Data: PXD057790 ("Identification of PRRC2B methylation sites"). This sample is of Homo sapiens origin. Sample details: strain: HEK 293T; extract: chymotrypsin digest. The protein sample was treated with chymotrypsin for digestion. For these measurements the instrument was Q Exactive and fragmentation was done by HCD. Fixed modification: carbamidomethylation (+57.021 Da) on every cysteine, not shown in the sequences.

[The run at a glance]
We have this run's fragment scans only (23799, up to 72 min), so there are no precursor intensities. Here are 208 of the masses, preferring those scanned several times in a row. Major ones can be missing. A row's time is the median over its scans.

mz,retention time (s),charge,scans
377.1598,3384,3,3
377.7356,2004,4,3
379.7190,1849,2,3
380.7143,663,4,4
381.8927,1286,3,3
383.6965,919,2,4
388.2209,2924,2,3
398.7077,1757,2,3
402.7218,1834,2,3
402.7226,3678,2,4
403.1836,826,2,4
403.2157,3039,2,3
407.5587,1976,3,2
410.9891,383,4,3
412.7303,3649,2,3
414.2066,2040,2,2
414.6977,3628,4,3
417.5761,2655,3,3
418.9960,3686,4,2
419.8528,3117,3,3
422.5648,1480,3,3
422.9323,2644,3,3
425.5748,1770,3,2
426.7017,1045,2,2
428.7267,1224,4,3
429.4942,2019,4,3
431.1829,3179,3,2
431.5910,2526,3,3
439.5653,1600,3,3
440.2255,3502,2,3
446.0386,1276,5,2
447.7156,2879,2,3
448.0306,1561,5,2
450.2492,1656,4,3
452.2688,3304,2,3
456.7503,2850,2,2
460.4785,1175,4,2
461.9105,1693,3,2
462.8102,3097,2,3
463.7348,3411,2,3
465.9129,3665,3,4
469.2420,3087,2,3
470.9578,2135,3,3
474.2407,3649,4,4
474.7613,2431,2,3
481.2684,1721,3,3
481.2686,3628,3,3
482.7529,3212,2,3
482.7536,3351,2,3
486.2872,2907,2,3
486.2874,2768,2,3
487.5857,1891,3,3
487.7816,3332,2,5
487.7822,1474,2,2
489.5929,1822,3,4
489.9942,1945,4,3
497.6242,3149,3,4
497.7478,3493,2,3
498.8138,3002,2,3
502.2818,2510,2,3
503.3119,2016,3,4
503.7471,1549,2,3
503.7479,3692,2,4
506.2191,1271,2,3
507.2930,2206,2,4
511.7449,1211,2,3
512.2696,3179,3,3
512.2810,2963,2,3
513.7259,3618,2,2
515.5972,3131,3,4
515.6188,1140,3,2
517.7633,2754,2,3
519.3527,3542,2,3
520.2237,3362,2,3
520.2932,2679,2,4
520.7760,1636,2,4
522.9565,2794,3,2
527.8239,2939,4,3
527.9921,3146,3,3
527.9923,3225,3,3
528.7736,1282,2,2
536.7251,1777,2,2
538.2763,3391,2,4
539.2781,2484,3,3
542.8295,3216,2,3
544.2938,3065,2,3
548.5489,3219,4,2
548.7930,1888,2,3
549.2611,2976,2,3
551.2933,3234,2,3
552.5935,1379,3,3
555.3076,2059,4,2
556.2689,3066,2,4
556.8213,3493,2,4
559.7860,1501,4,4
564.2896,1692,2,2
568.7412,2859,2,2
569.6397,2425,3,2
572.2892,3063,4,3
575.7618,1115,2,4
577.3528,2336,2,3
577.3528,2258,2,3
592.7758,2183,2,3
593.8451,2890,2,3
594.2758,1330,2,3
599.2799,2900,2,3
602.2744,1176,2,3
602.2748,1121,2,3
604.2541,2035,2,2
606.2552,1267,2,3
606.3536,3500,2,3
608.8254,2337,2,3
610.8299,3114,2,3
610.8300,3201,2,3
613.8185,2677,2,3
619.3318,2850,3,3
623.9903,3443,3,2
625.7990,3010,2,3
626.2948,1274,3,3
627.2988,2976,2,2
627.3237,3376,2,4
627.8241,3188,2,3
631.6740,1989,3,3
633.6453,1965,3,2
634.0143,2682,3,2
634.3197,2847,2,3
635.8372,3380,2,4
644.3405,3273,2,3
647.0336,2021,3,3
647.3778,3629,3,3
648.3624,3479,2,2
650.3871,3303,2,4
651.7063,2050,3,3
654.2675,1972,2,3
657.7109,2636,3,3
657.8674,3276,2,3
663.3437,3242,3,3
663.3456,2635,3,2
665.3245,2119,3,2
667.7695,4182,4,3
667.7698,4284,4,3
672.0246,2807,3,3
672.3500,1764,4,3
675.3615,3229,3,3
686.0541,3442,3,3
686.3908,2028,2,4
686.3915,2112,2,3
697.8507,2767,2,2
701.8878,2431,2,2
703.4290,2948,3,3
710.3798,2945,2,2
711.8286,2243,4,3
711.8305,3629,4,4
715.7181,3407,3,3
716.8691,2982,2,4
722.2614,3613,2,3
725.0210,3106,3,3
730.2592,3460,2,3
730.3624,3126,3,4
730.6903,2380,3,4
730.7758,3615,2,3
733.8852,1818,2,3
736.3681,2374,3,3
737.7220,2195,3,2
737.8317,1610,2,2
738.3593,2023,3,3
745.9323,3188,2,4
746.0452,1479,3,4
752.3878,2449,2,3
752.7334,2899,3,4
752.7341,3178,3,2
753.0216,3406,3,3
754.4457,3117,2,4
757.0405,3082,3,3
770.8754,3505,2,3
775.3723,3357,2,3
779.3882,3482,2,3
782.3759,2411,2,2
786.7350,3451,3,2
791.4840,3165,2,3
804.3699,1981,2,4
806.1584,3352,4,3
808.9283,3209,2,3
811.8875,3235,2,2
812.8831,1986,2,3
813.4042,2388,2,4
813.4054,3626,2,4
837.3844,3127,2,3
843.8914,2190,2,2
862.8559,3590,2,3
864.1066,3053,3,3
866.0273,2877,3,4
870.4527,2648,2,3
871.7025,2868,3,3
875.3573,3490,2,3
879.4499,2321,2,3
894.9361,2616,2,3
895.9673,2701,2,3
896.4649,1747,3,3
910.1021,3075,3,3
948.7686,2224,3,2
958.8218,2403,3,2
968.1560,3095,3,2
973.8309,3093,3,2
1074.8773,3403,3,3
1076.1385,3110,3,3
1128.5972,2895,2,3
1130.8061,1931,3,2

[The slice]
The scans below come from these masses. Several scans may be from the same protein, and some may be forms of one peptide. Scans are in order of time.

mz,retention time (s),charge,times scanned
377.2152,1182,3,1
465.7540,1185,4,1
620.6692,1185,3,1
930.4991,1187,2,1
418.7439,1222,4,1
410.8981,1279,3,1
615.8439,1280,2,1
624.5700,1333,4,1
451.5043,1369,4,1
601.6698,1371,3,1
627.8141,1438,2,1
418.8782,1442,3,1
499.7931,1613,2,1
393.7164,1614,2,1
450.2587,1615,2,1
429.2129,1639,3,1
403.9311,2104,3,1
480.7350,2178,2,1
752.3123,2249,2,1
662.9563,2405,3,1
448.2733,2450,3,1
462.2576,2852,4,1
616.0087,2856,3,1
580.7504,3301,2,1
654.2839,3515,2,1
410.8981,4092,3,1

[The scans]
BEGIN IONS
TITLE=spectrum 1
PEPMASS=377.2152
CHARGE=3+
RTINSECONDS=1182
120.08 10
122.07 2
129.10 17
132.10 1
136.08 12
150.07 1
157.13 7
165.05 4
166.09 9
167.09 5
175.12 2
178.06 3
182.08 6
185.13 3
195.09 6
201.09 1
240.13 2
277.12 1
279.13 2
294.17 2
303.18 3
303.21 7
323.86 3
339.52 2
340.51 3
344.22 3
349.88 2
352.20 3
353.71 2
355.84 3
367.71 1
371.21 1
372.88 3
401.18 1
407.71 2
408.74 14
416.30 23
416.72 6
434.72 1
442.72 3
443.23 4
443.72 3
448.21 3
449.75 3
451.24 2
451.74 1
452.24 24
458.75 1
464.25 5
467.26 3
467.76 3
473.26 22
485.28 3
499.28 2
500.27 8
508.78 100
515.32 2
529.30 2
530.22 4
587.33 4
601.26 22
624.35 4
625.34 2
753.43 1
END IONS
Marked peaks:
132.10 → y1
416.30 → y3
344.22 → y5++
408.74 → y6++
473.26 → y7++
508.78 → y8++
339.52 → y8+++
185.13 → b2
464.25 → y7-H2O++
500.27 → y8-NH3++
157.13 → a2
371.21 → prec-H2O+++
201.09 → int AE
401.18 → int ERD
530.22 → int EERD
Assignment: IAEERDKRL
Conf.: almost certain, 99%
Protein: Small ribosomal subunit protein eS4, X isoform (RPS4X, P62701) (or a close relative)

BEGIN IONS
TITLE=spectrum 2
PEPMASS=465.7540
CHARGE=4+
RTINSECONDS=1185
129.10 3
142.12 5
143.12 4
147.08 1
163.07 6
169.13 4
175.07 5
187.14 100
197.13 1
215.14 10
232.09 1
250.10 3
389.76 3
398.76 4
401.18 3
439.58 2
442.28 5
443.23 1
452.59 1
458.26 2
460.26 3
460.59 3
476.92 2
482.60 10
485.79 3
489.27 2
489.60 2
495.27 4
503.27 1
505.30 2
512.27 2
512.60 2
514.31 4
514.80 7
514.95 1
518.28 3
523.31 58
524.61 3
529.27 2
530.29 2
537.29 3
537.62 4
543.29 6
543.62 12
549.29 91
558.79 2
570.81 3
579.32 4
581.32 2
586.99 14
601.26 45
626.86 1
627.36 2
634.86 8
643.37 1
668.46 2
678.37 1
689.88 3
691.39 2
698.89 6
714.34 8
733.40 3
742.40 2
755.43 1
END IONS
Marked peaks:
163.07 → y2
250.10 → y3
523.31 → y10++
439.58 → y12+++
482.60 → y13+++
549.29 → y15+++
586.99 → y16+++
215.14 → b2
232.09 → y3-H2O
514.31 → y10-H2O++
514.80 → y10-NH3++
197.13 → b2-H2O
187.14 → a2
147.08 → int SS-CO
175.07 → int SS
401.18 → int ERD
529.27 → int ERDK
Assignment: TIAEERDKRLAAKQSSG
Conf.: highly likely, 90%
Protein: Small ribosomal subunit protein eS4, X isoform (RPS4X, P62701) (or a close relative)

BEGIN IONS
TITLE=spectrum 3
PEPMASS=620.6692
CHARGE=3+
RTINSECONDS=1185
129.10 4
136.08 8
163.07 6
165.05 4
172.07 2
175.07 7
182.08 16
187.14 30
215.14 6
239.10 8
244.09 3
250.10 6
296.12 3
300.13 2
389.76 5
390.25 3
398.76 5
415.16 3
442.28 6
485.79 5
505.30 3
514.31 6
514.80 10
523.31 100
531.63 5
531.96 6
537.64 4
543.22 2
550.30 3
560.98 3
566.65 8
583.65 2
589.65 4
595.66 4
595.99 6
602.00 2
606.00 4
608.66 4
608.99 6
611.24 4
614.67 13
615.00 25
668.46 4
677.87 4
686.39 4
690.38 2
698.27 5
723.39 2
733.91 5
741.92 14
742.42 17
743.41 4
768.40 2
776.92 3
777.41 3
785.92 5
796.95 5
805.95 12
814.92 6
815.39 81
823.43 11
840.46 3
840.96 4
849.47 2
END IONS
The same neutral mass as scan 2, at another charge and at about the same time. Shared peaks include scan 2's b2, y2, y3 and y10++.
Marked peaks:
163.07 → y2
250.10 → y3
523.31 → y10++
723.39 → y13++
823.43 → y15++
215.14 → b2
815.39 → b7
550.30 → b9++
677.87 → b12++
741.92 → b13++
805.95 → b14++
849.47 → b15++
743.41 → y8-H2O
514.31 → y10-H2O++
514.80 → y10-NH3++
814.92 → y15-NH3++
796.95 → b14-H2O++
840.46 → b15-H2O++
840.96 → b15-NH3++
187.14 → a2
614.67 → prec-H2O+++
615.00 → prec-NH3+++
175.07 → int SS
742.42 → b13++ iso1
Assignment: TIAEERDKRLAAKQSSG
Conf.: almost certain, 98%
Protein: Small ribosomal subunit protein eS4, X isoform (RPS4X, P62701) (or a close relative)
Probable second peptide in the scan: GNQDQSGGGGSGGY/2 at m/z 620.75, with b2 172.07, y1 182.08, y2 239.10, y3 296.12, b3 300.13, b4 415.16, b5 543.22, y8 611.24, y9 698.27

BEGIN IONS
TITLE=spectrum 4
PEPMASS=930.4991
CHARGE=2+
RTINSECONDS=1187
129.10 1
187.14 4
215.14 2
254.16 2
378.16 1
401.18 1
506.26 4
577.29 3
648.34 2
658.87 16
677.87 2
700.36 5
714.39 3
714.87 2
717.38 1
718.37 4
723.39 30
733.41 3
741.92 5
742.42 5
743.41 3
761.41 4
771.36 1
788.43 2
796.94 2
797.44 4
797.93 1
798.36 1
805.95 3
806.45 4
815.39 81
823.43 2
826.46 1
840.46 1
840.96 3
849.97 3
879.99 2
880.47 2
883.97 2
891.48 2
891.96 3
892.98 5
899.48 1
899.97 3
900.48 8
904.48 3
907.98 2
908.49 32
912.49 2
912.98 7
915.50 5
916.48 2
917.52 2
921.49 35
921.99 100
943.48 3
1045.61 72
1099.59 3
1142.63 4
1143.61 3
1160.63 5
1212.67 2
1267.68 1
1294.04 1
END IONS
Same neutral mass as scan 3, at another charge and at about the same time. Shared peaks include scan 3's b2, b7, b12++, b13++, b14++, y13++ and y15++.
Marked peaks:
378.16 → y4
506.26 → y5
577.29 → y6
648.34 → y7
761.41 → y8
917.52 → y9
1045.61 → y10
1160.63 → y11
658.87 → y12++
723.39 → y13++
823.43 → y15++
215.14 → b2
700.36 → b6
815.39 → b7
943.48 → b8
1099.59 → b9
1212.67 → b10
677.87 → b12++
741.92 → b13++
805.95 → b14++
892.98 → b16++
743.41 → y8-H2O
900.48 → y9-NH3
1142.63 → y11-H2O
1143.61 → y11-NH3
714.39 → y13-H2O++
714.87 → y13-NH3++
798.36 → b7-NH3
733.41 → b13-NH3++
796.94 → b14-H2O++
797.44 → b14-NH3++
840.46 → b15-H2O++
840.96 → b15-NH3++
883.97 → b16-H2O++
187.14 → a2
921.49 → prec-H2O++
921.99 → prec-NH3++
401.18 → int ERD
742.42 → b13++ iso1
806.45 → b14++ iso1
Assignment: TIAEERDKRLAAKQSSG
Conf.: almost certain, 99%
Protein: Small ribosomal subunit protein eS4, X isoform (RPS4X, P62701) (or a close relative)

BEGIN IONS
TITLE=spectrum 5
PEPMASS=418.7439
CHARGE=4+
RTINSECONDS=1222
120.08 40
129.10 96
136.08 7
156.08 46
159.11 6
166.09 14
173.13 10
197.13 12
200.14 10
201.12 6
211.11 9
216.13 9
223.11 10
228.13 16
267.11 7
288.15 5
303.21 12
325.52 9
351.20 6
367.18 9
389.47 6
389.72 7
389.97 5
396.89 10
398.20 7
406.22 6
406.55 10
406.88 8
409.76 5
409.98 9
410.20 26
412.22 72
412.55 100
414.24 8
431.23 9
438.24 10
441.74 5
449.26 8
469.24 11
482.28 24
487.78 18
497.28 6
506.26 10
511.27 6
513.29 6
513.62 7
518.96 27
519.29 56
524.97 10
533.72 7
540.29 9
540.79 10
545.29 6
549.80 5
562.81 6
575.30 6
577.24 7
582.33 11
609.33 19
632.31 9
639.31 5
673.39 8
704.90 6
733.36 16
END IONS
Marked peaks:
166.09 → y1
223.11 → y2
351.20 → y3
438.24 → y4
575.30 → y5
288.15 → y5++
632.31 → y6
733.36 → y7
367.18 → y7++
431.23 → y8++
487.78 → y9++
325.52 → y9+++
545.29 → y10++
609.33 → y11++
673.39 → y12++
449.26 → y12+++
482.28 → y13+++
524.97 → y14+++
228.13 → b2
211.11 → b2-NH3
200.14 → a2
414.24 → prec-H2O++++
120.08 → immonium F
Assignment: VQVKKDLKTGHSKGF
Conf.: almost certain, 99%
Protein: TAR DNA-binding protein 43 (TARDBP, Q13148)

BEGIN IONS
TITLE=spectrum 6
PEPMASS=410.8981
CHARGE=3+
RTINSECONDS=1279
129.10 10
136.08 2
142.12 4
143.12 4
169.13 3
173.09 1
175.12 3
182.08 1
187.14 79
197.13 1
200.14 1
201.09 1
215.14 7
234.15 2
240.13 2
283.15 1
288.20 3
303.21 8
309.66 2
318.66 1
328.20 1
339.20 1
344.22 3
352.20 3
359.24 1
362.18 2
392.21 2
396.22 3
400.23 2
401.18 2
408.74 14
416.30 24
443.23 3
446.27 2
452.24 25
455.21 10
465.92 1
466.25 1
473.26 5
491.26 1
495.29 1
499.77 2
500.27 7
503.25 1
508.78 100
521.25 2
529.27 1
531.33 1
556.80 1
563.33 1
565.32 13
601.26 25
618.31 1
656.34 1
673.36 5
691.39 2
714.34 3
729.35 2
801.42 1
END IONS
Relative to scan 1, this peptide measures about 101.05 Da heavier. Shared peaks include that scan's y3, y5++, y6++, y7++ and y8++.
Marked peaks:
288.20 → y2
416.30 → y3
531.33 → y4
344.22 → y5++
408.74 → y6++
473.26 → y7++
508.78 → y8++
565.32 → y9++
215.14 → b2
200.14 → y3-NH3++
400.23 → y6-NH3++
499.77 → y8-H2O++
500.27 → y8-NH3++
556.80 → y9-NH3++
197.13 → b2-H2O
187.14 → a2
173.09 → int AE-CO
201.09 → int AE
401.18 → int ERD
529.27 → int ERDK
Assignment: TIAEERDKRL
Conf.: almost certain, 99%
Protein: Small ribosomal subunit protein eS4, X isoform (RPS4X, P62701) (or a close relative)

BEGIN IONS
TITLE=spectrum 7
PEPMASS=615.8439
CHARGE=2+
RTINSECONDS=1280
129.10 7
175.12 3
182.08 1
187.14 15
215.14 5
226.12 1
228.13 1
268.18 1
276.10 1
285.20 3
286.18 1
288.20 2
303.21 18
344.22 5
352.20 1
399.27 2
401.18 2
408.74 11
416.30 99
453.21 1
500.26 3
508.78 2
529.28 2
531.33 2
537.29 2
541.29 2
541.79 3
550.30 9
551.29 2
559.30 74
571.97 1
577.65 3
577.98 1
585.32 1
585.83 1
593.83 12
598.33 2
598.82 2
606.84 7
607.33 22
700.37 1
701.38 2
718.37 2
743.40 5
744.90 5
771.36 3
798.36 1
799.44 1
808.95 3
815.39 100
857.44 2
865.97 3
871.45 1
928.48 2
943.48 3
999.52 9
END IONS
The same neutral mass as scan 6, in a different charge state and at about the same time. Shared peaks include that scan's b2, y2, y3, y4, y5++, y6++ and y8++.
Marked peaks:
288.20 → y2
416.30 → y3
531.33 → y4
344.22 → y5++
408.74 → y6++
508.78 → y8++
215.14 → b2
286.18 → b3
815.39 → b7
943.48 → b8
550.30 → b9++
399.27 → y3-NH3
799.44 → y6-NH3
928.48 → y7-NH3
999.52 → y8-NH3
500.26 → y8-NH3++
798.36 → b7-NH3
541.29 → b9-H2O++
541.79 → b9-NH3++
187.14 → a2
606.84 → prec-H2O++
607.33 → prec-NH3++
285.20 → int KR
401.18 → int ERD
Assignment: TIAEERDKRL
Conf.: almost certain, 99%
Protein: Small ribosomal subunit protein eS4, X isoform (RPS4X, P62701) (or a close relative)

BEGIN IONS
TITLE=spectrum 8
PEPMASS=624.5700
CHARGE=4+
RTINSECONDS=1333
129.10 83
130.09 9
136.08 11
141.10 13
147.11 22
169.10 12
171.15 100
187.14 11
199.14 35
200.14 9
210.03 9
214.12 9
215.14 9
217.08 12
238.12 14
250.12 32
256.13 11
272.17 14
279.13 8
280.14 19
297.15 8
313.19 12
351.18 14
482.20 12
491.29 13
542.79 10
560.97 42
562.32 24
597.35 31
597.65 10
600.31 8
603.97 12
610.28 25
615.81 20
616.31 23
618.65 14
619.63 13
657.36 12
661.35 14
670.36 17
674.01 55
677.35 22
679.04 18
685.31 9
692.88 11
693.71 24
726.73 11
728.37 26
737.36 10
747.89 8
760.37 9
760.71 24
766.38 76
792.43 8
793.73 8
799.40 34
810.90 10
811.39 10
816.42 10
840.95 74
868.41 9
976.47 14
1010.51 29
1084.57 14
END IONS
Marked peaks:
147.11 → y1
562.32 → y6
677.35 → y7
1010.51 → y18++
674.01 → y18+++
728.37 → y19+++
766.38 → y20+++
799.40 → y21+++
199.14 → b2
313.19 → b3
129.10 → y1-H2O
130.09 → y1-NH3
171.15 → a2
136.08 → immonium Y
Assignment: VVNYPKDNKRKMDETDASSAVK
Conf.: highly likely, 90%
Protein: TAR DNA-binding protein 43 (TARDBP, Q13148)

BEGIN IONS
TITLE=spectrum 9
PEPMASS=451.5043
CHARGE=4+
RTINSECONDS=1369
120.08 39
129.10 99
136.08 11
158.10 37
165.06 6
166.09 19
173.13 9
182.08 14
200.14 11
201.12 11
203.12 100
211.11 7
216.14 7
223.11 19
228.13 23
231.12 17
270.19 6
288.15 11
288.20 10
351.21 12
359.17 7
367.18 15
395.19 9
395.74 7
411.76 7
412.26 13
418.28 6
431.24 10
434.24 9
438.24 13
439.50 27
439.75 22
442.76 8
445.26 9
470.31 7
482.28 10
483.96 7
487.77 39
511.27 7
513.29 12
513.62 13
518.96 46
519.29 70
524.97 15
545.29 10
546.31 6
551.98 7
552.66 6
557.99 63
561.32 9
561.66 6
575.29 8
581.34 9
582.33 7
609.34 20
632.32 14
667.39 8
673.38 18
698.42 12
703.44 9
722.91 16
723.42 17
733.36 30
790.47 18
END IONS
Compared with scan 5, this peptide measures about 131.04 Da heavier. Recurring here: that scan's y7++, y8++, y9++, y10++, y11++, y12++, y13+++ and y14+++. Moved by the same mass: that scan's b2 to 359.17 (b3 here).
Marked peaks:
166.09 → y1
223.11 → y2
351.21 → y3
438.24 → y4
575.29 → y5
288.15 → y5++
632.32 → y6
733.36 → y7
367.18 → y7++
431.24 → y8++
487.77 → y9++
545.29 → y10++
609.34 → y11++
673.38 → y12++
722.91 → y13++
482.28 → y13+++
524.97 → y14+++
557.99 → y15+++
231.12 → b2
359.17 → b3
211.11 → y4-NH3++
203.12 → a2
200.14 → int VQ-CO
216.14 → int SK
228.13 → int VQ
120.08 → immonium F
723.42 → y13++ iso1
Assignment: MVQVKKDLKTGHSKGF
Conf.: almost certain, 99%
Protein: TAR DNA-binding protein 43 (TARDBP, Q13148)

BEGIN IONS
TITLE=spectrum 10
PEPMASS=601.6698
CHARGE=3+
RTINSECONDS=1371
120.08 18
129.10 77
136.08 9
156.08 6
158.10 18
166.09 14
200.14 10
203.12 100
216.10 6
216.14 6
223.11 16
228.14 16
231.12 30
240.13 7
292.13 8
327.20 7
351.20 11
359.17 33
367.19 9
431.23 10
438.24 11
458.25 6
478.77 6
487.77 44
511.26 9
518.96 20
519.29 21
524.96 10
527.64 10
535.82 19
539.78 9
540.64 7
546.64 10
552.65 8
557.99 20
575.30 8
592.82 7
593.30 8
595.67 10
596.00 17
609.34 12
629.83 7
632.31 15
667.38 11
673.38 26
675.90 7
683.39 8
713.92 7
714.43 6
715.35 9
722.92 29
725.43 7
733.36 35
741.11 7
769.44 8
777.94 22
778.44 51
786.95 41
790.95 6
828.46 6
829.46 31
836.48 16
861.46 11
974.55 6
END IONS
The same neutral mass as scan 9, in a different charge state and at about the same time. The peaks in common include that scan's y7++, y8++, y9++, y11++, y12++, y13++, y14+++ and y15+++.
Marked peaks:
166.09 → y1
223.11 → y2
351.20 → y3
438.24 → y4
575.30 → y5
632.31 → y6
733.36 → y7
367.19 → y7++
861.46 → y8
431.23 → y8++
974.55 → y9
487.77 → y9++
609.34 → y11++
673.38 → y12++
722.92 → y13++
786.95 → y14++
524.96 → y14+++
836.48 → y15++
557.99 → y15+++
231.12 → b2
359.17 → b3
458.25 → b4
714.43 → b6
829.46 → b7
535.82 → b9++
683.39 → b12++
790.95 → b14++
715.35 → y7-H2O
478.77 → y9-H2O++
713.92 → y13-H2O++
777.94 → y14-H2O++
778.44 → y14-NH3++
203.12 → a2
595.67 → prec-H2O+++
596.00 → prec-NH3+++
200.14 → int VQ-CO
216.14 → int SK
228.14 → int VQ
327.20 → int VQV
120.08 → immonium F
Assignment: MVQVKKDLKTGHSKGF
Conf.: almost certain, 99%
Protein: TAR DNA-binding protein 43 (TARDBP, Q13148)

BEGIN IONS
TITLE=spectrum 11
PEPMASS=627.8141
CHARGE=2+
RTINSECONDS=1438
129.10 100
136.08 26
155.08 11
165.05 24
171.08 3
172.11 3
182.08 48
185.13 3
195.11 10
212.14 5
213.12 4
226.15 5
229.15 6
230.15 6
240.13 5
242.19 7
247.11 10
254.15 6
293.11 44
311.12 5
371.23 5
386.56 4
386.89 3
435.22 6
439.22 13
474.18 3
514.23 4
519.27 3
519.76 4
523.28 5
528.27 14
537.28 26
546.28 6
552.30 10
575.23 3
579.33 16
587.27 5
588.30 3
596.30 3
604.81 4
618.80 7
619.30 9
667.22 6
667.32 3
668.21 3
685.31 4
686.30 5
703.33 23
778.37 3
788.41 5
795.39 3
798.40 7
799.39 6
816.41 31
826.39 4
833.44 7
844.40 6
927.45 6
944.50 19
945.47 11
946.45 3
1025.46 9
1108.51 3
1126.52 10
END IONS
Marked peaks:
182.08 → y1
311.12 → y2
439.22 → y3
552.30 → y4
795.39 → y6
1126.52 → y9
230.15 → b2
588.30 → b5
703.33 → b6
816.41 → b7
944.50 → b8
537.28 → b9++
293.11 → y2-H2O
1108.51 → y9-H2O
212.14 → b2-H2O
213.12 → b2-NH3
685.31 → b6-H2O
686.30 → b6-NH3
798.40 → b7-H2O
799.39 → b7-NH3
528.27 → b9-H2O++
788.41 → a7
618.80 → prec-H2O++
619.30 → prec-NH3++
242.19 → int LK
371.23 → int LKE
474.18 → int TEQD
136.08 → immonium Y
Assignment: KTTEQDLKEY
Conf.: almost certain, 99%
Protein: TAR DNA-binding protein 43 (TARDBP, Q13148)

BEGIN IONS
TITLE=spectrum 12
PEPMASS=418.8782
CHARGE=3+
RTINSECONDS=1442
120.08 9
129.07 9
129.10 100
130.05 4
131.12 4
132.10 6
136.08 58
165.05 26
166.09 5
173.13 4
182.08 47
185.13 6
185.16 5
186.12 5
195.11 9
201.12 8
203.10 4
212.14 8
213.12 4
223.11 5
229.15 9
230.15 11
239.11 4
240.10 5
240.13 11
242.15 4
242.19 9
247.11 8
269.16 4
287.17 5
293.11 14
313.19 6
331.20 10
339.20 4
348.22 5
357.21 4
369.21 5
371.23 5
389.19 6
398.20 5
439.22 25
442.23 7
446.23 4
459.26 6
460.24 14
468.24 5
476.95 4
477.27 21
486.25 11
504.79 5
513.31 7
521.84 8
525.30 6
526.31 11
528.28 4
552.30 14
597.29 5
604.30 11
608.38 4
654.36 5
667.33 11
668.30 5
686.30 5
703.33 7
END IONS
Same neutral mass as scan 11, at another charge and at about the same time. The peaks in common include that scan's b2, b6, y1, y3 and y4.
Marked peaks:
182.08 → y1
439.22 → y3
552.30 → y4
667.33 → y5
230.15 → b2
331.20 → b3
460.24 → b4
703.33 → b6
293.11 → y2-H2O
389.19 → y6-H2O++
212.14 → b2-H2O
213.12 → b2-NH3
313.19 → b3-H2O
442.23 → b4-H2O
686.30 → b6-NH3
528.28 → b9-H2O++
357.21 → int DLK
371.23 → int LKE
486.25 → int DLKE
136.08 → immonium Y
Assignment: KTTEQDLKEY
Conf.: almost certain, 99%
Protein: TAR DNA-binding protein 43 (TARDBP, Q13148)

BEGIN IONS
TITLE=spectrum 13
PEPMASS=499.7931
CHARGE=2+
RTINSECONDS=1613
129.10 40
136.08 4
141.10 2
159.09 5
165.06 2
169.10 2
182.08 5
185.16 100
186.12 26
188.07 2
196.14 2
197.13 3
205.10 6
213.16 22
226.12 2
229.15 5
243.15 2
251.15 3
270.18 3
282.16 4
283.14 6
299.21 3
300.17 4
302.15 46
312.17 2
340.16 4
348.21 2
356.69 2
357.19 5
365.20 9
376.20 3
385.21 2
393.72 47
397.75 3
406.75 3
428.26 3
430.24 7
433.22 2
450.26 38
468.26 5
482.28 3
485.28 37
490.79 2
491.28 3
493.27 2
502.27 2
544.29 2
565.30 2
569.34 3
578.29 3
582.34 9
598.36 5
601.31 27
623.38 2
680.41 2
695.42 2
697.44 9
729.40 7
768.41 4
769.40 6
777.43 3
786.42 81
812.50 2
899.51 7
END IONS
Marked peaks:
205.10 → y1
302.15 → y2
430.24 → y3
544.29 → y4
601.31 → y5
729.40 → y6
365.20 → y6++
786.42 → y7
393.72 → y7++
899.51 → y8
450.26 → y8++
213.16 → b2
270.18 → b3
569.34 → b6
697.44 → b7
397.75 → b8++
356.69 → y6-NH3++
769.40 → y7-NH3
385.21 → y7-NH3++
680.41 → b7-NH3
185.16 → a2
490.79 → prec-H2O++
491.28 → prec-NH3++
186.12 → int GK
243.15 → int NK
299.21 → int IGK
300.17 → int KGN
357.19 → int GKGN
428.26 → int KGNK
159.09 → immonium W
Assignment: VIGKGNKPW
Conf.: almost certain, 99%
Protein: Small ribosomal subunit protein eS4, X isoform (RPS4X, P62701)

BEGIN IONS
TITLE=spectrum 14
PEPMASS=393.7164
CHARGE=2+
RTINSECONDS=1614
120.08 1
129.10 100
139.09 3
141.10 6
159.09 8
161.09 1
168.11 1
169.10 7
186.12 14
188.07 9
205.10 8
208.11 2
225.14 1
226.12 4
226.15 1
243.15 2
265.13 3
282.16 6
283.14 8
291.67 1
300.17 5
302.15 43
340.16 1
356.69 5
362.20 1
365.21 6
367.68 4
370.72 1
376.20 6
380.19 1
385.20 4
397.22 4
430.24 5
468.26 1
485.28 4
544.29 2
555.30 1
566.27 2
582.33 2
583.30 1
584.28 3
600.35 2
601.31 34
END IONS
Against scan 13, this peptide measures about 212.15 Da lighter. Recurring here: scan 13's y1, y2, y3, y4, y5 and y6++. Moved by the same mass, divided by the ion's charge: that scan's b7 to 485.28 (b5 here), b8++ to 291.67 (b6++ here).
Marked peaks:
205.10 → y1
302.15 → y2
430.24 → y3
544.29 → y4
601.31 → y5
365.21 → y6++
186.12 → b2
243.15 → b3
485.28 → b5
582.33 → b6
291.67 → b6++
584.28 → y5-NH3
356.69 → y6-NH3++
168.11 → b2-H2O
169.10 → b2-NH3
225.14 → b3-H2O
226.12 → b3-NH3
340.16 → b4-NH3
468.26 → b5-NH3
385.20 → prec-NH3++
226.15 → int KP
300.17 → int KGN
397.22 → int GNKP
159.09 → immonium W
Assignment: GKGNKPW
Conf.: almost certain, 99%
Protein: Small ribosomal subunit protein eS4, X isoform (RPS4X, P62701)

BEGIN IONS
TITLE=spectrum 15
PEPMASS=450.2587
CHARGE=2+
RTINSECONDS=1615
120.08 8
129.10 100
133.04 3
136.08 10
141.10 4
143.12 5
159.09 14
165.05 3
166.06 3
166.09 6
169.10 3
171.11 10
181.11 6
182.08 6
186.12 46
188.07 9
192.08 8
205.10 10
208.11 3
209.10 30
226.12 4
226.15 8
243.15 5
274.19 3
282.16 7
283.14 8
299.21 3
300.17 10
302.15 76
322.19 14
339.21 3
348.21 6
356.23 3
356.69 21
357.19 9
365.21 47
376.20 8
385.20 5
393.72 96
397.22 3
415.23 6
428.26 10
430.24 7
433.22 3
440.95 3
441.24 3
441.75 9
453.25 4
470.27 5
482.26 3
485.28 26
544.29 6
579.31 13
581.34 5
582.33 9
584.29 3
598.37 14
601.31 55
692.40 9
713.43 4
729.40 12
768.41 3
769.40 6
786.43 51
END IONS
Compared with scan 13, the neutral mass is about 99.07 Da lighter. The peaks in common include that scan's y2, y3, y4, y5, y6, y6++, y7 and y7++. Moved by the same mass, divided by the ion's charge: that scan's b3 to 171.11 (b2 here), b6 to 470.27 (b5 here), b7 to 598.37 (b6 here), b8++ to 348.21 (b7++ here).
Marked peaks:
205.10 → y1
302.15 → y2
430.24 → y3
544.29 → y4
601.31 → y5
729.40 → y6
365.21 → y6++
786.43 → y7
393.72 → y7++
171.11 → b2
299.21 → b3
356.23 → b4
470.27 → b5
598.37 → b6
348.21 → b7++
584.29 → y5-NH3
356.69 → y6-NH3++
769.40 → y7-NH3
385.20 → y7-NH3++
339.21 → b4-NH3
453.25 → b5-NH3
581.34 → b6-NH3
143.12 → a2
441.75 → prec-NH3++
186.12 → int GK
226.15 → int KP
243.15 → int NK
300.17 → int KGN
357.19 → int GKGN
397.22 → int GNKP
428.26 → int KGNK
159.09 → immonium W
Assignment: IGKGNKPW
Conf.: almost certain, 99%
Protein: Small ribosomal subunit protein eS4, X isoform (RPS4X, P62701)

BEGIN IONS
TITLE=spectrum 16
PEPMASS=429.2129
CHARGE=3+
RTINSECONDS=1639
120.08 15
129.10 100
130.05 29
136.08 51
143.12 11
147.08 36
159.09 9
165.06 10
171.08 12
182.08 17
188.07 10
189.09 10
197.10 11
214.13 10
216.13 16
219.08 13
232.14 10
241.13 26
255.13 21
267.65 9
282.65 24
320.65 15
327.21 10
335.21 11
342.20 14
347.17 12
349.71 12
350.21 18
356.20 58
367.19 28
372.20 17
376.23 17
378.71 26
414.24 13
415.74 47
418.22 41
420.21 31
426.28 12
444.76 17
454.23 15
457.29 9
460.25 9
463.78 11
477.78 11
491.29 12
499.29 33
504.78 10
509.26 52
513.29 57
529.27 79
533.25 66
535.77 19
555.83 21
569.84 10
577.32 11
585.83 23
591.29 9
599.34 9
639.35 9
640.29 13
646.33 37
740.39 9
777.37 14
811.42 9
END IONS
Marked peaks:
418.22 → y3
533.25 → y4
646.33 → y5
777.37 → y6
535.77 → y8++
372.20 → b3
509.26 → b4
255.13 → b4++
640.29 → b5
320.65 → b5++
591.29 → y9-NH3++
159.09 → immonium W
Assignment: SQRHMIDGRW
Conf.: almost certain, 99%
Protein: TAR DNA-binding protein 43 (TARDBP, Q13148)

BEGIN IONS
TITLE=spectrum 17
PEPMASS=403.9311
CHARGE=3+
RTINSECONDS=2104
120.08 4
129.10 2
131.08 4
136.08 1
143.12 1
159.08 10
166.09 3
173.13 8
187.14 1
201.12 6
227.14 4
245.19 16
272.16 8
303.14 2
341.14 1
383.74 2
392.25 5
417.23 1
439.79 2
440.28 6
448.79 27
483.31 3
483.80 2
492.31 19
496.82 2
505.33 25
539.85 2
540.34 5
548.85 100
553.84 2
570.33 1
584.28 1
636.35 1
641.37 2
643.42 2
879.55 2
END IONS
Marked peaks:
643.42 → y6
448.79 → y8++
505.33 → y9++
548.85 → y10++
201.12 → b2
539.85 → b10++
879.55 → y8-NH3
440.28 → y8-NH3++
496.82 → y9-NH3++
540.34 → y10-NH3++
173.13 → a2
Assignment: ISLPRGKGIRL
Conf.: almost certain, 99%
Protein: Small ribosomal subunit protein eS4, X isoform (RPS4X, P62701) (or a close relative)

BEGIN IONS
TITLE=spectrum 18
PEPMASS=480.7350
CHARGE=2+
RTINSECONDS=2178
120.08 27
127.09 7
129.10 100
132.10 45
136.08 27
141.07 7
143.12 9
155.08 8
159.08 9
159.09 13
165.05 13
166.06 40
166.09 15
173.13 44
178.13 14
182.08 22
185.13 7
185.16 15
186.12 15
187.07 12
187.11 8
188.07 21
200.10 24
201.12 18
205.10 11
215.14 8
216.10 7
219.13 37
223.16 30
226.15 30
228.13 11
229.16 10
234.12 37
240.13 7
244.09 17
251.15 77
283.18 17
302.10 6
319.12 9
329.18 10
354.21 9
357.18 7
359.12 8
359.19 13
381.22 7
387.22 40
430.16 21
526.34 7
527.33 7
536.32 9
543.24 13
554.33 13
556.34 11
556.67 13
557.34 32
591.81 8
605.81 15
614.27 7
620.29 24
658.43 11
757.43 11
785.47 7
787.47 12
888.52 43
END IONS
Marked peaks:
132.10 → y1
219.13 → y2
187.07 → b2
302.10 → b3
430.16 → b4
543.24 → b5
614.27 → b6
201.12 → y2-H2O
329.18 → y3-H2O
159.08 → a2
Assignment: ADDQIAQSL
Conf.: highly likely, 90%
Protein: TAR DNA-binding protein 43 (TARDBP, Q13148)

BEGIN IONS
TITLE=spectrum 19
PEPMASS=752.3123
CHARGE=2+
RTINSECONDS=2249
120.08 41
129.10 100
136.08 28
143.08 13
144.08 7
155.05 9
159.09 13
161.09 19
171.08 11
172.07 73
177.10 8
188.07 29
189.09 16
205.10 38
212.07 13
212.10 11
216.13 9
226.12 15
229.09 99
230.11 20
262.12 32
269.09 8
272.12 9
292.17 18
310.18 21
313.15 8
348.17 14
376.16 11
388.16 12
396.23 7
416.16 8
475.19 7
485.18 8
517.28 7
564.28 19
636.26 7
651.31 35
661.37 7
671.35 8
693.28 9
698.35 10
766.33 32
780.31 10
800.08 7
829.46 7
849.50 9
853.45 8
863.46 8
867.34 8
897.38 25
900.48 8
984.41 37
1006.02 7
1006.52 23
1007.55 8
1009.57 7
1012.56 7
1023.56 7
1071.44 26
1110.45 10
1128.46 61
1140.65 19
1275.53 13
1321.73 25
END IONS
Marked peaks:
205.10 → y1
262.12 → y2
564.28 → y5
651.31 → y6
766.33 → y7
897.38 → y8
984.41 → y9
1071.44 → y10
1128.46 → y11
1275.53 → y12
172.07 → b2
229.09 → b3
376.16 → b4
1110.45 → y11-H2O
155.05 → b2-NH3
212.07 → b3-NH3
416.16 → b5-NH3
144.08 → a2
348.17 → a4
216.13 → int SK
120.08 → immonium F
159.09 → immonium W
Assignment: NGGFGSSMDSKSSGW
Conf.: almost certain, 99%
Protein: TAR DNA-binding protein 43 (TARDBP, Q13148)

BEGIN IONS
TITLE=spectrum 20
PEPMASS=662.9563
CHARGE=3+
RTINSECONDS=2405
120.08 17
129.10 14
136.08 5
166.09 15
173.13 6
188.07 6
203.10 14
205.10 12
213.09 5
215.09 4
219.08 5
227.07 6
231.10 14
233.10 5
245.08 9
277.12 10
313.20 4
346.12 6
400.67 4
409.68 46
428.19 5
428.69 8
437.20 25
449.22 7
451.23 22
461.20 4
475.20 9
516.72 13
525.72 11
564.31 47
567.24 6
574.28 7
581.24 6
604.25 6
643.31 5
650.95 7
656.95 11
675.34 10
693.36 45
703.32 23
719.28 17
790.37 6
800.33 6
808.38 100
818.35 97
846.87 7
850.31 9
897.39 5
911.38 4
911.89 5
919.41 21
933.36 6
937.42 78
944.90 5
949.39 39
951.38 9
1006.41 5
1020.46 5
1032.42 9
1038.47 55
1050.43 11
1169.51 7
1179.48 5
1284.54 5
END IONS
Marked peaks:
166.09 → y1
451.23 → y3
564.31 → y4
693.36 → y5
808.38 → y6
937.42 → y7
1038.47 → y8
1169.51 → y9
1284.54 → y10
313.20 → b3
574.28 → b5
703.32 → b6
818.35 → b7
409.68 → b7++
949.39 → b8
475.20 → b8++
1050.43 → b9
525.72 → b9++
1179.48 → b10
846.87 → b14++
277.12 → y2-H2O
675.34 → y5-H2O
790.37 → y6-H2O
919.41 → y7-H2O
1020.46 → y8-H2O
800.33 → b7-H2O
400.67 → b7-H2O++
1032.42 → b9-H2O
516.72 → b9-H2O++
581.24 → b10-H2O++
129.10 → a2
656.95 → prec-H2O+++
203.10 → int TE-CO
213.09 → int TE-H2O
215.09 → int MT-H2O
227.07 → int ED-H2O
231.10 → int TE
233.10 → int MT
245.08 → int ED
346.12 → int TED
120.08 → immonium F
Assignment: VGRCTEDMTEDELREF
Conf.: almost certain, 99%
Protein: TAR DNA-binding protein 43 (TARDBP, Q13148)

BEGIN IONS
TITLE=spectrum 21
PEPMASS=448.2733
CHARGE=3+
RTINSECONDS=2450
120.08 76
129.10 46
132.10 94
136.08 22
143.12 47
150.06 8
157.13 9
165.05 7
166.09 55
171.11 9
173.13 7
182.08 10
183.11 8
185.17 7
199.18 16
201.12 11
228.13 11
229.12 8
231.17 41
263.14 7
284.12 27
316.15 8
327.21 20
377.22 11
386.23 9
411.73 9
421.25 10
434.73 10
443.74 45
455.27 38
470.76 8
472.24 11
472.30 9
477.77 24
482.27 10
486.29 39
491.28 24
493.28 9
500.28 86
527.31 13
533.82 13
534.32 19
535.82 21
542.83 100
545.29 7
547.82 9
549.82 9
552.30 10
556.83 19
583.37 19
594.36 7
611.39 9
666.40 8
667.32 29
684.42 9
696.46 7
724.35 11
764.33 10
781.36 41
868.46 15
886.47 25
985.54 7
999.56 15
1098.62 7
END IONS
Marked peaks:
132.10 → y1
231.17 → y2
327.21 → b3
455.27 → b4
583.37 → b5
684.42 → b6
386.23 → b7++
886.47 → b8
443.74 → b8++
999.56 → b9
500.28 → b9++
556.83 → b10++
666.40 → b6-H2O
377.22 → b7-H2O++
868.46 → b8-H2O
434.73 → b8-H2O++
491.28 → b9-H2O++
547.82 → b10-H2O++
316.15 → int SDL
Assignment: RAVQKTSDLIVL
Conf.: almost certain, 99%
Protein: TAR DNA-binding protein 43 (TARDBP, Q13148)

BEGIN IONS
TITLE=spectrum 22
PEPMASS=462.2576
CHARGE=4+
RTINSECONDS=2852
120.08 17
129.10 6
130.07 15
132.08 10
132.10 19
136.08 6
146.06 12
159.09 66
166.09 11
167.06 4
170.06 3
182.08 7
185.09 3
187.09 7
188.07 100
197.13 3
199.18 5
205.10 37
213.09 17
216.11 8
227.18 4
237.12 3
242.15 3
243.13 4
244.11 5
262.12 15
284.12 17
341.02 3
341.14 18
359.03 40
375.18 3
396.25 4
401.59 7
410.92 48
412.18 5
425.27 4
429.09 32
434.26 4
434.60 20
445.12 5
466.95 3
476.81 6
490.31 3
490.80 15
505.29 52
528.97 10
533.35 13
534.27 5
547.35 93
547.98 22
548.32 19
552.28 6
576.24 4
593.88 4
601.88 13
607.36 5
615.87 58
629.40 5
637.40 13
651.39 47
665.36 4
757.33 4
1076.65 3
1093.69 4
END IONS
Marked peaks:
205.10 → y1
262.12 → y2
434.26 → b8++
490.80 → b9++
1093.69 → b10
547.35 → b10++
615.87 → b11++
410.92 → b11+++
651.39 → b12++
434.60 → b12+++
466.95 → b13+++
505.29 → b14+++
528.97 → b15+++
547.98 → b16+++
187.09 → y1-H2O
244.11 → y2-H2O
1076.65 → b10-NH3
607.36 → b11-NH3++
185.09 → int PD-CO
199.18 → int IL-CO
213.09 → int PD
227.18 → int IL
284.12 → int APD
341.14 → int PDAG
159.09 → immonium W
Assignment: RGVRLVEGILHAPDAGW
Conf.: almost certain, 99%
Protein: TAR DNA-binding protein 43 (TARDBP, Q13148)

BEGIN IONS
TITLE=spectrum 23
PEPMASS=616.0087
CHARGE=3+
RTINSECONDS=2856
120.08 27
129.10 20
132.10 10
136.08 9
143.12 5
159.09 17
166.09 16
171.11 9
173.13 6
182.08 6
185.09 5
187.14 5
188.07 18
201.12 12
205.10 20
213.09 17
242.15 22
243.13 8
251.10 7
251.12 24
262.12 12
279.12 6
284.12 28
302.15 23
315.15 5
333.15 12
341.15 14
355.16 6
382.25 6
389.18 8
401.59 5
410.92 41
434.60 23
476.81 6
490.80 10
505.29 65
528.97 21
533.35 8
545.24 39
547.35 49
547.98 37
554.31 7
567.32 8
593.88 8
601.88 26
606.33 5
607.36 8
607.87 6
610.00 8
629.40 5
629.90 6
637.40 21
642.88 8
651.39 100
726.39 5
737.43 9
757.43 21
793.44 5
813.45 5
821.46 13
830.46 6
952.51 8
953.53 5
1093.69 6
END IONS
The same neutral mass as scan 22, at another charge and at about the same time. Shared peaks include that scan's b9++, b10, b10++, b12++, y1 and y2.
Marked peaks:
205.10 → y1
262.12 → y2
333.15 → y3
545.24 → y5
490.80 → b9++
1093.69 → b10
547.35 → b10++
651.39 → b12++
757.43 → b14++
821.46 → b16++
315.15 → y3-H2O
607.36 → b11-NH3++
642.88 → b12-NH3++
610.00 → prec-H2O+++
284.12 → int APD
341.15 → int PDAG
355.16 → int APDA
159.09 → immonium W
Assignment: RGVRLVEGILHAPDAGW
Conf.: highly likely, 90%
Protein: TAR DNA-binding protein 43 (TARDBP, Q13148)

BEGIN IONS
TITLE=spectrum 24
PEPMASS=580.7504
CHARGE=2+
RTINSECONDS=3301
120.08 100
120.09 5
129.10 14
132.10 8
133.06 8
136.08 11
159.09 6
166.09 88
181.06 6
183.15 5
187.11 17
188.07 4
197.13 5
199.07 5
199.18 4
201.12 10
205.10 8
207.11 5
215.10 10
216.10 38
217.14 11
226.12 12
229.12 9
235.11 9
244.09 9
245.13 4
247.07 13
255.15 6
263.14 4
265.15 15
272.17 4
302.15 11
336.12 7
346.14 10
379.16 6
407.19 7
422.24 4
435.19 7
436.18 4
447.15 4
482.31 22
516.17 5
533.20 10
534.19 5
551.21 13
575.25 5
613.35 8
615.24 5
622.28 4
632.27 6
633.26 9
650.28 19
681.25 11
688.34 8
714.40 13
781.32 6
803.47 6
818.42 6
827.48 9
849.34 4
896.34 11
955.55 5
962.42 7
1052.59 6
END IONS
Marked peaks:
166.09 → y1
265.15 → y2
216.10 → b2
379.16 → b3
436.18 → b4
551.21 → b5
650.28 → b6
781.32 → b7
896.34 → b8
199.07 → b2-NH3
533.20 → b5-H2O
534.19 → b5-NH3
632.27 → b6-H2O
622.28 → a6
187.11 → int DV-CO
215.10 → int DV
247.07 → int MD
336.12 → int YGD
346.14 → int DVM
435.19 → int YGDV
120.08 → immonium F
136.08 → immonium Y
Assignment: SQYGDVMDVF
Conf.: almost certain, 99%
Protein: TAR DNA-binding protein 43 (TARDBP, Q13148)

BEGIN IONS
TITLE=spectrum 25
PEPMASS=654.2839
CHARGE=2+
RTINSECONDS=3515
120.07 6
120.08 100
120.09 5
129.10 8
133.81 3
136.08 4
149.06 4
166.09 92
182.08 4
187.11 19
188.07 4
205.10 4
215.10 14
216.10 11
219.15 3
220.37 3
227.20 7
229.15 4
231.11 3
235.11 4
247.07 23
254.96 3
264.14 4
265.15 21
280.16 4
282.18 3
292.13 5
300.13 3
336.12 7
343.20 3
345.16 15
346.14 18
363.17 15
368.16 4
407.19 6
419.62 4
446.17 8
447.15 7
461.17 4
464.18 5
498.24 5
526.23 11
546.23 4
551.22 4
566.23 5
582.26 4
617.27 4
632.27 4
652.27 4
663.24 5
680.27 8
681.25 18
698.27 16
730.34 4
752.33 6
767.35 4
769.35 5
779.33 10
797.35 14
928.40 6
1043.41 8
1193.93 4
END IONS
Against scan 24, the neutral mass is about 147.07 Da heavier. The peaks in common include scan 24's y1 and y2. Shifted by that mass: that scan's b2 to 363.17 (b3 here), b3 to 526.23 (b4 here), b5 to 698.27 (b6 here), b6 to 797.35 (b7 here), b7 to 928.40 (b8 here).
Marked peaks:
166.09 → y1
265.15 → y2
235.11 → b2
363.17 → b3
526.23 → b4
698.27 → b6
797.35 → b7
928.40 → b8
1043.41 → b9
345.16 → b3-H2O
346.14 → b3-NH3
566.23 → b5-NH3
680.27 → b6-H2O
681.25 → b6-NH3
779.33 → b7-H2O
769.35 → a7
187.11 → int DV-CO
215.10 → int DV
216.10 → int SQ
231.11 → int VM
247.07 → int MD
264.14 → int QY-CO
292.13 → int QY
336.12 → int YGD
461.17 → int DVMD
464.18 → int QYGD
120.08 → immonium F
136.08 → immonium Y
Assignment: FSQYGDVMDVF
Conf.: almost certain, 99%
Protein: TAR DNA-binding protein 43 (TARDBP, Q13148)

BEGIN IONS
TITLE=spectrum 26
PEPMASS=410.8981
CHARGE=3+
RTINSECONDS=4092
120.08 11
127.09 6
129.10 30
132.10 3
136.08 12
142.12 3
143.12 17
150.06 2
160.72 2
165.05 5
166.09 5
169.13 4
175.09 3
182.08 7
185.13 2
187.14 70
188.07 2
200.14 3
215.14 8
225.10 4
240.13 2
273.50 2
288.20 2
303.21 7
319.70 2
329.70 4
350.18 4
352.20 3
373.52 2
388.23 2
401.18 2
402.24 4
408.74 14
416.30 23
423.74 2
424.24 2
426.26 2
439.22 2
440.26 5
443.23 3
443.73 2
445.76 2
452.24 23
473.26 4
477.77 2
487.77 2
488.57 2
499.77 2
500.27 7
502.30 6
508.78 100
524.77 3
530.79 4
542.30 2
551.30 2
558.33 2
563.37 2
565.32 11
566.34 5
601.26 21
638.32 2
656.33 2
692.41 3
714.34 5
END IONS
The same precursor as scan 6, but 47 min later. Recurring here: scan 6's b2, y2, y3, y6++, y7++, y8++ and y9++.
Marked peaks:
132.10 → y1
288.20 → y2
416.30 → y3
408.74 → y6++
473.26 → y7++
508.78 → y8++
565.32 → y9++
215.14 → b2
200.14 → y3-NH3++
499.77 → y8-H2O++
500.27 → y8-NH3++
187.14 → a2
185.13 → int IA
401.18 → int ERD
Assignment: TIAEERDKRL
Conf.: almost certain, 99%
Protein: Small ribosomal subunit protein eS4, X isoform (RPS4X, P62701) (or a close relative)

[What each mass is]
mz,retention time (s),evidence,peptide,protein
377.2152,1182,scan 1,IAEERDKRL,RPS4X (or a close relative)
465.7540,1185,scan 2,TIAEERDKRLAAKQSSG,RPS4X (or a close relative)
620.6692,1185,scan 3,TIAEERDKRLAAKQSSG,RPS4X (or a close relative)
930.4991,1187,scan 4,TIAEERDKRLAAKQSSG,RPS4X (or a close relative)
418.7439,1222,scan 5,VQVKKDLKTGHSKGF,TARDBP
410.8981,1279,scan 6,TIAEERDKRL,RPS4X (or a close relative)
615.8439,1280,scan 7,TIAEERDKRL,RPS4X (or a close relative)
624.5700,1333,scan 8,VVNYPKDNKRKMDETDASSAVK,TARDBP
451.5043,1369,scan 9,MVQVKKDLKTGHSKGF,TARDBP
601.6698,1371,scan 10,MVQVKKDLKTGHSKGF,TARDBP
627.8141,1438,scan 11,KTTEQDLKEY,TARDBP
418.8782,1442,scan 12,KTTEQDLKEY,TARDBP
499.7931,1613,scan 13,VIGKGNKPW,RPS4X
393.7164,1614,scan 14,GKGNKPW,RPS4X
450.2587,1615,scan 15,IGKGNKPW,RPS4X
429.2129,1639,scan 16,SQRHMIDGRW,TARDBP
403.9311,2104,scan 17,ISLPRGKGIRL,RPS4X (or a close relative)
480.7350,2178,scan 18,ADDQIAQSL,TARDBP
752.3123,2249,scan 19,NGGFGSSMDSKSSGW,TARDBP
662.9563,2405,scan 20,VGRCTEDMTEDELREF,TARDBP
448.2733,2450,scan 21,RAVQKTSDLIVL,TARDBP
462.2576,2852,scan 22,RGVRLVEGILHAPDAGW,TARDBP
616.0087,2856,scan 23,RGVRLVEGILHAPDAGW,TARDBP
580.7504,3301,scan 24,SQYGDVMDVF,TARDBP
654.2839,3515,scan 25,FSQYGDVMDVF,TARDBP
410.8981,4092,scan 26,TIAEERDKRL,RPS4X (or a close relative)

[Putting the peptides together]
- Scans 1, 2, 3, 4, 6, 7, 13, 14, 15, 17 and 26: 7 peptides of Small ribosomal subunit protein eS4, X isoform (RPS4X, P62701). These scans cover residues 227-263 of its 263 residues. 4 of the peptides could also come from a close relative.
- Scans 5, 8, 9, 10, 11, 12, 16, 18, 19, 20, 21, 22, 23, 24 and 25: 12 peptides of TAR DNA-binding protein 43 (TARDBP, Q13148). These scans cover residues 52-68, 74-95, 98-109, 114-123, 132-147, 163-172, 195-221, 235-243 and 398-412 of its 414 residues.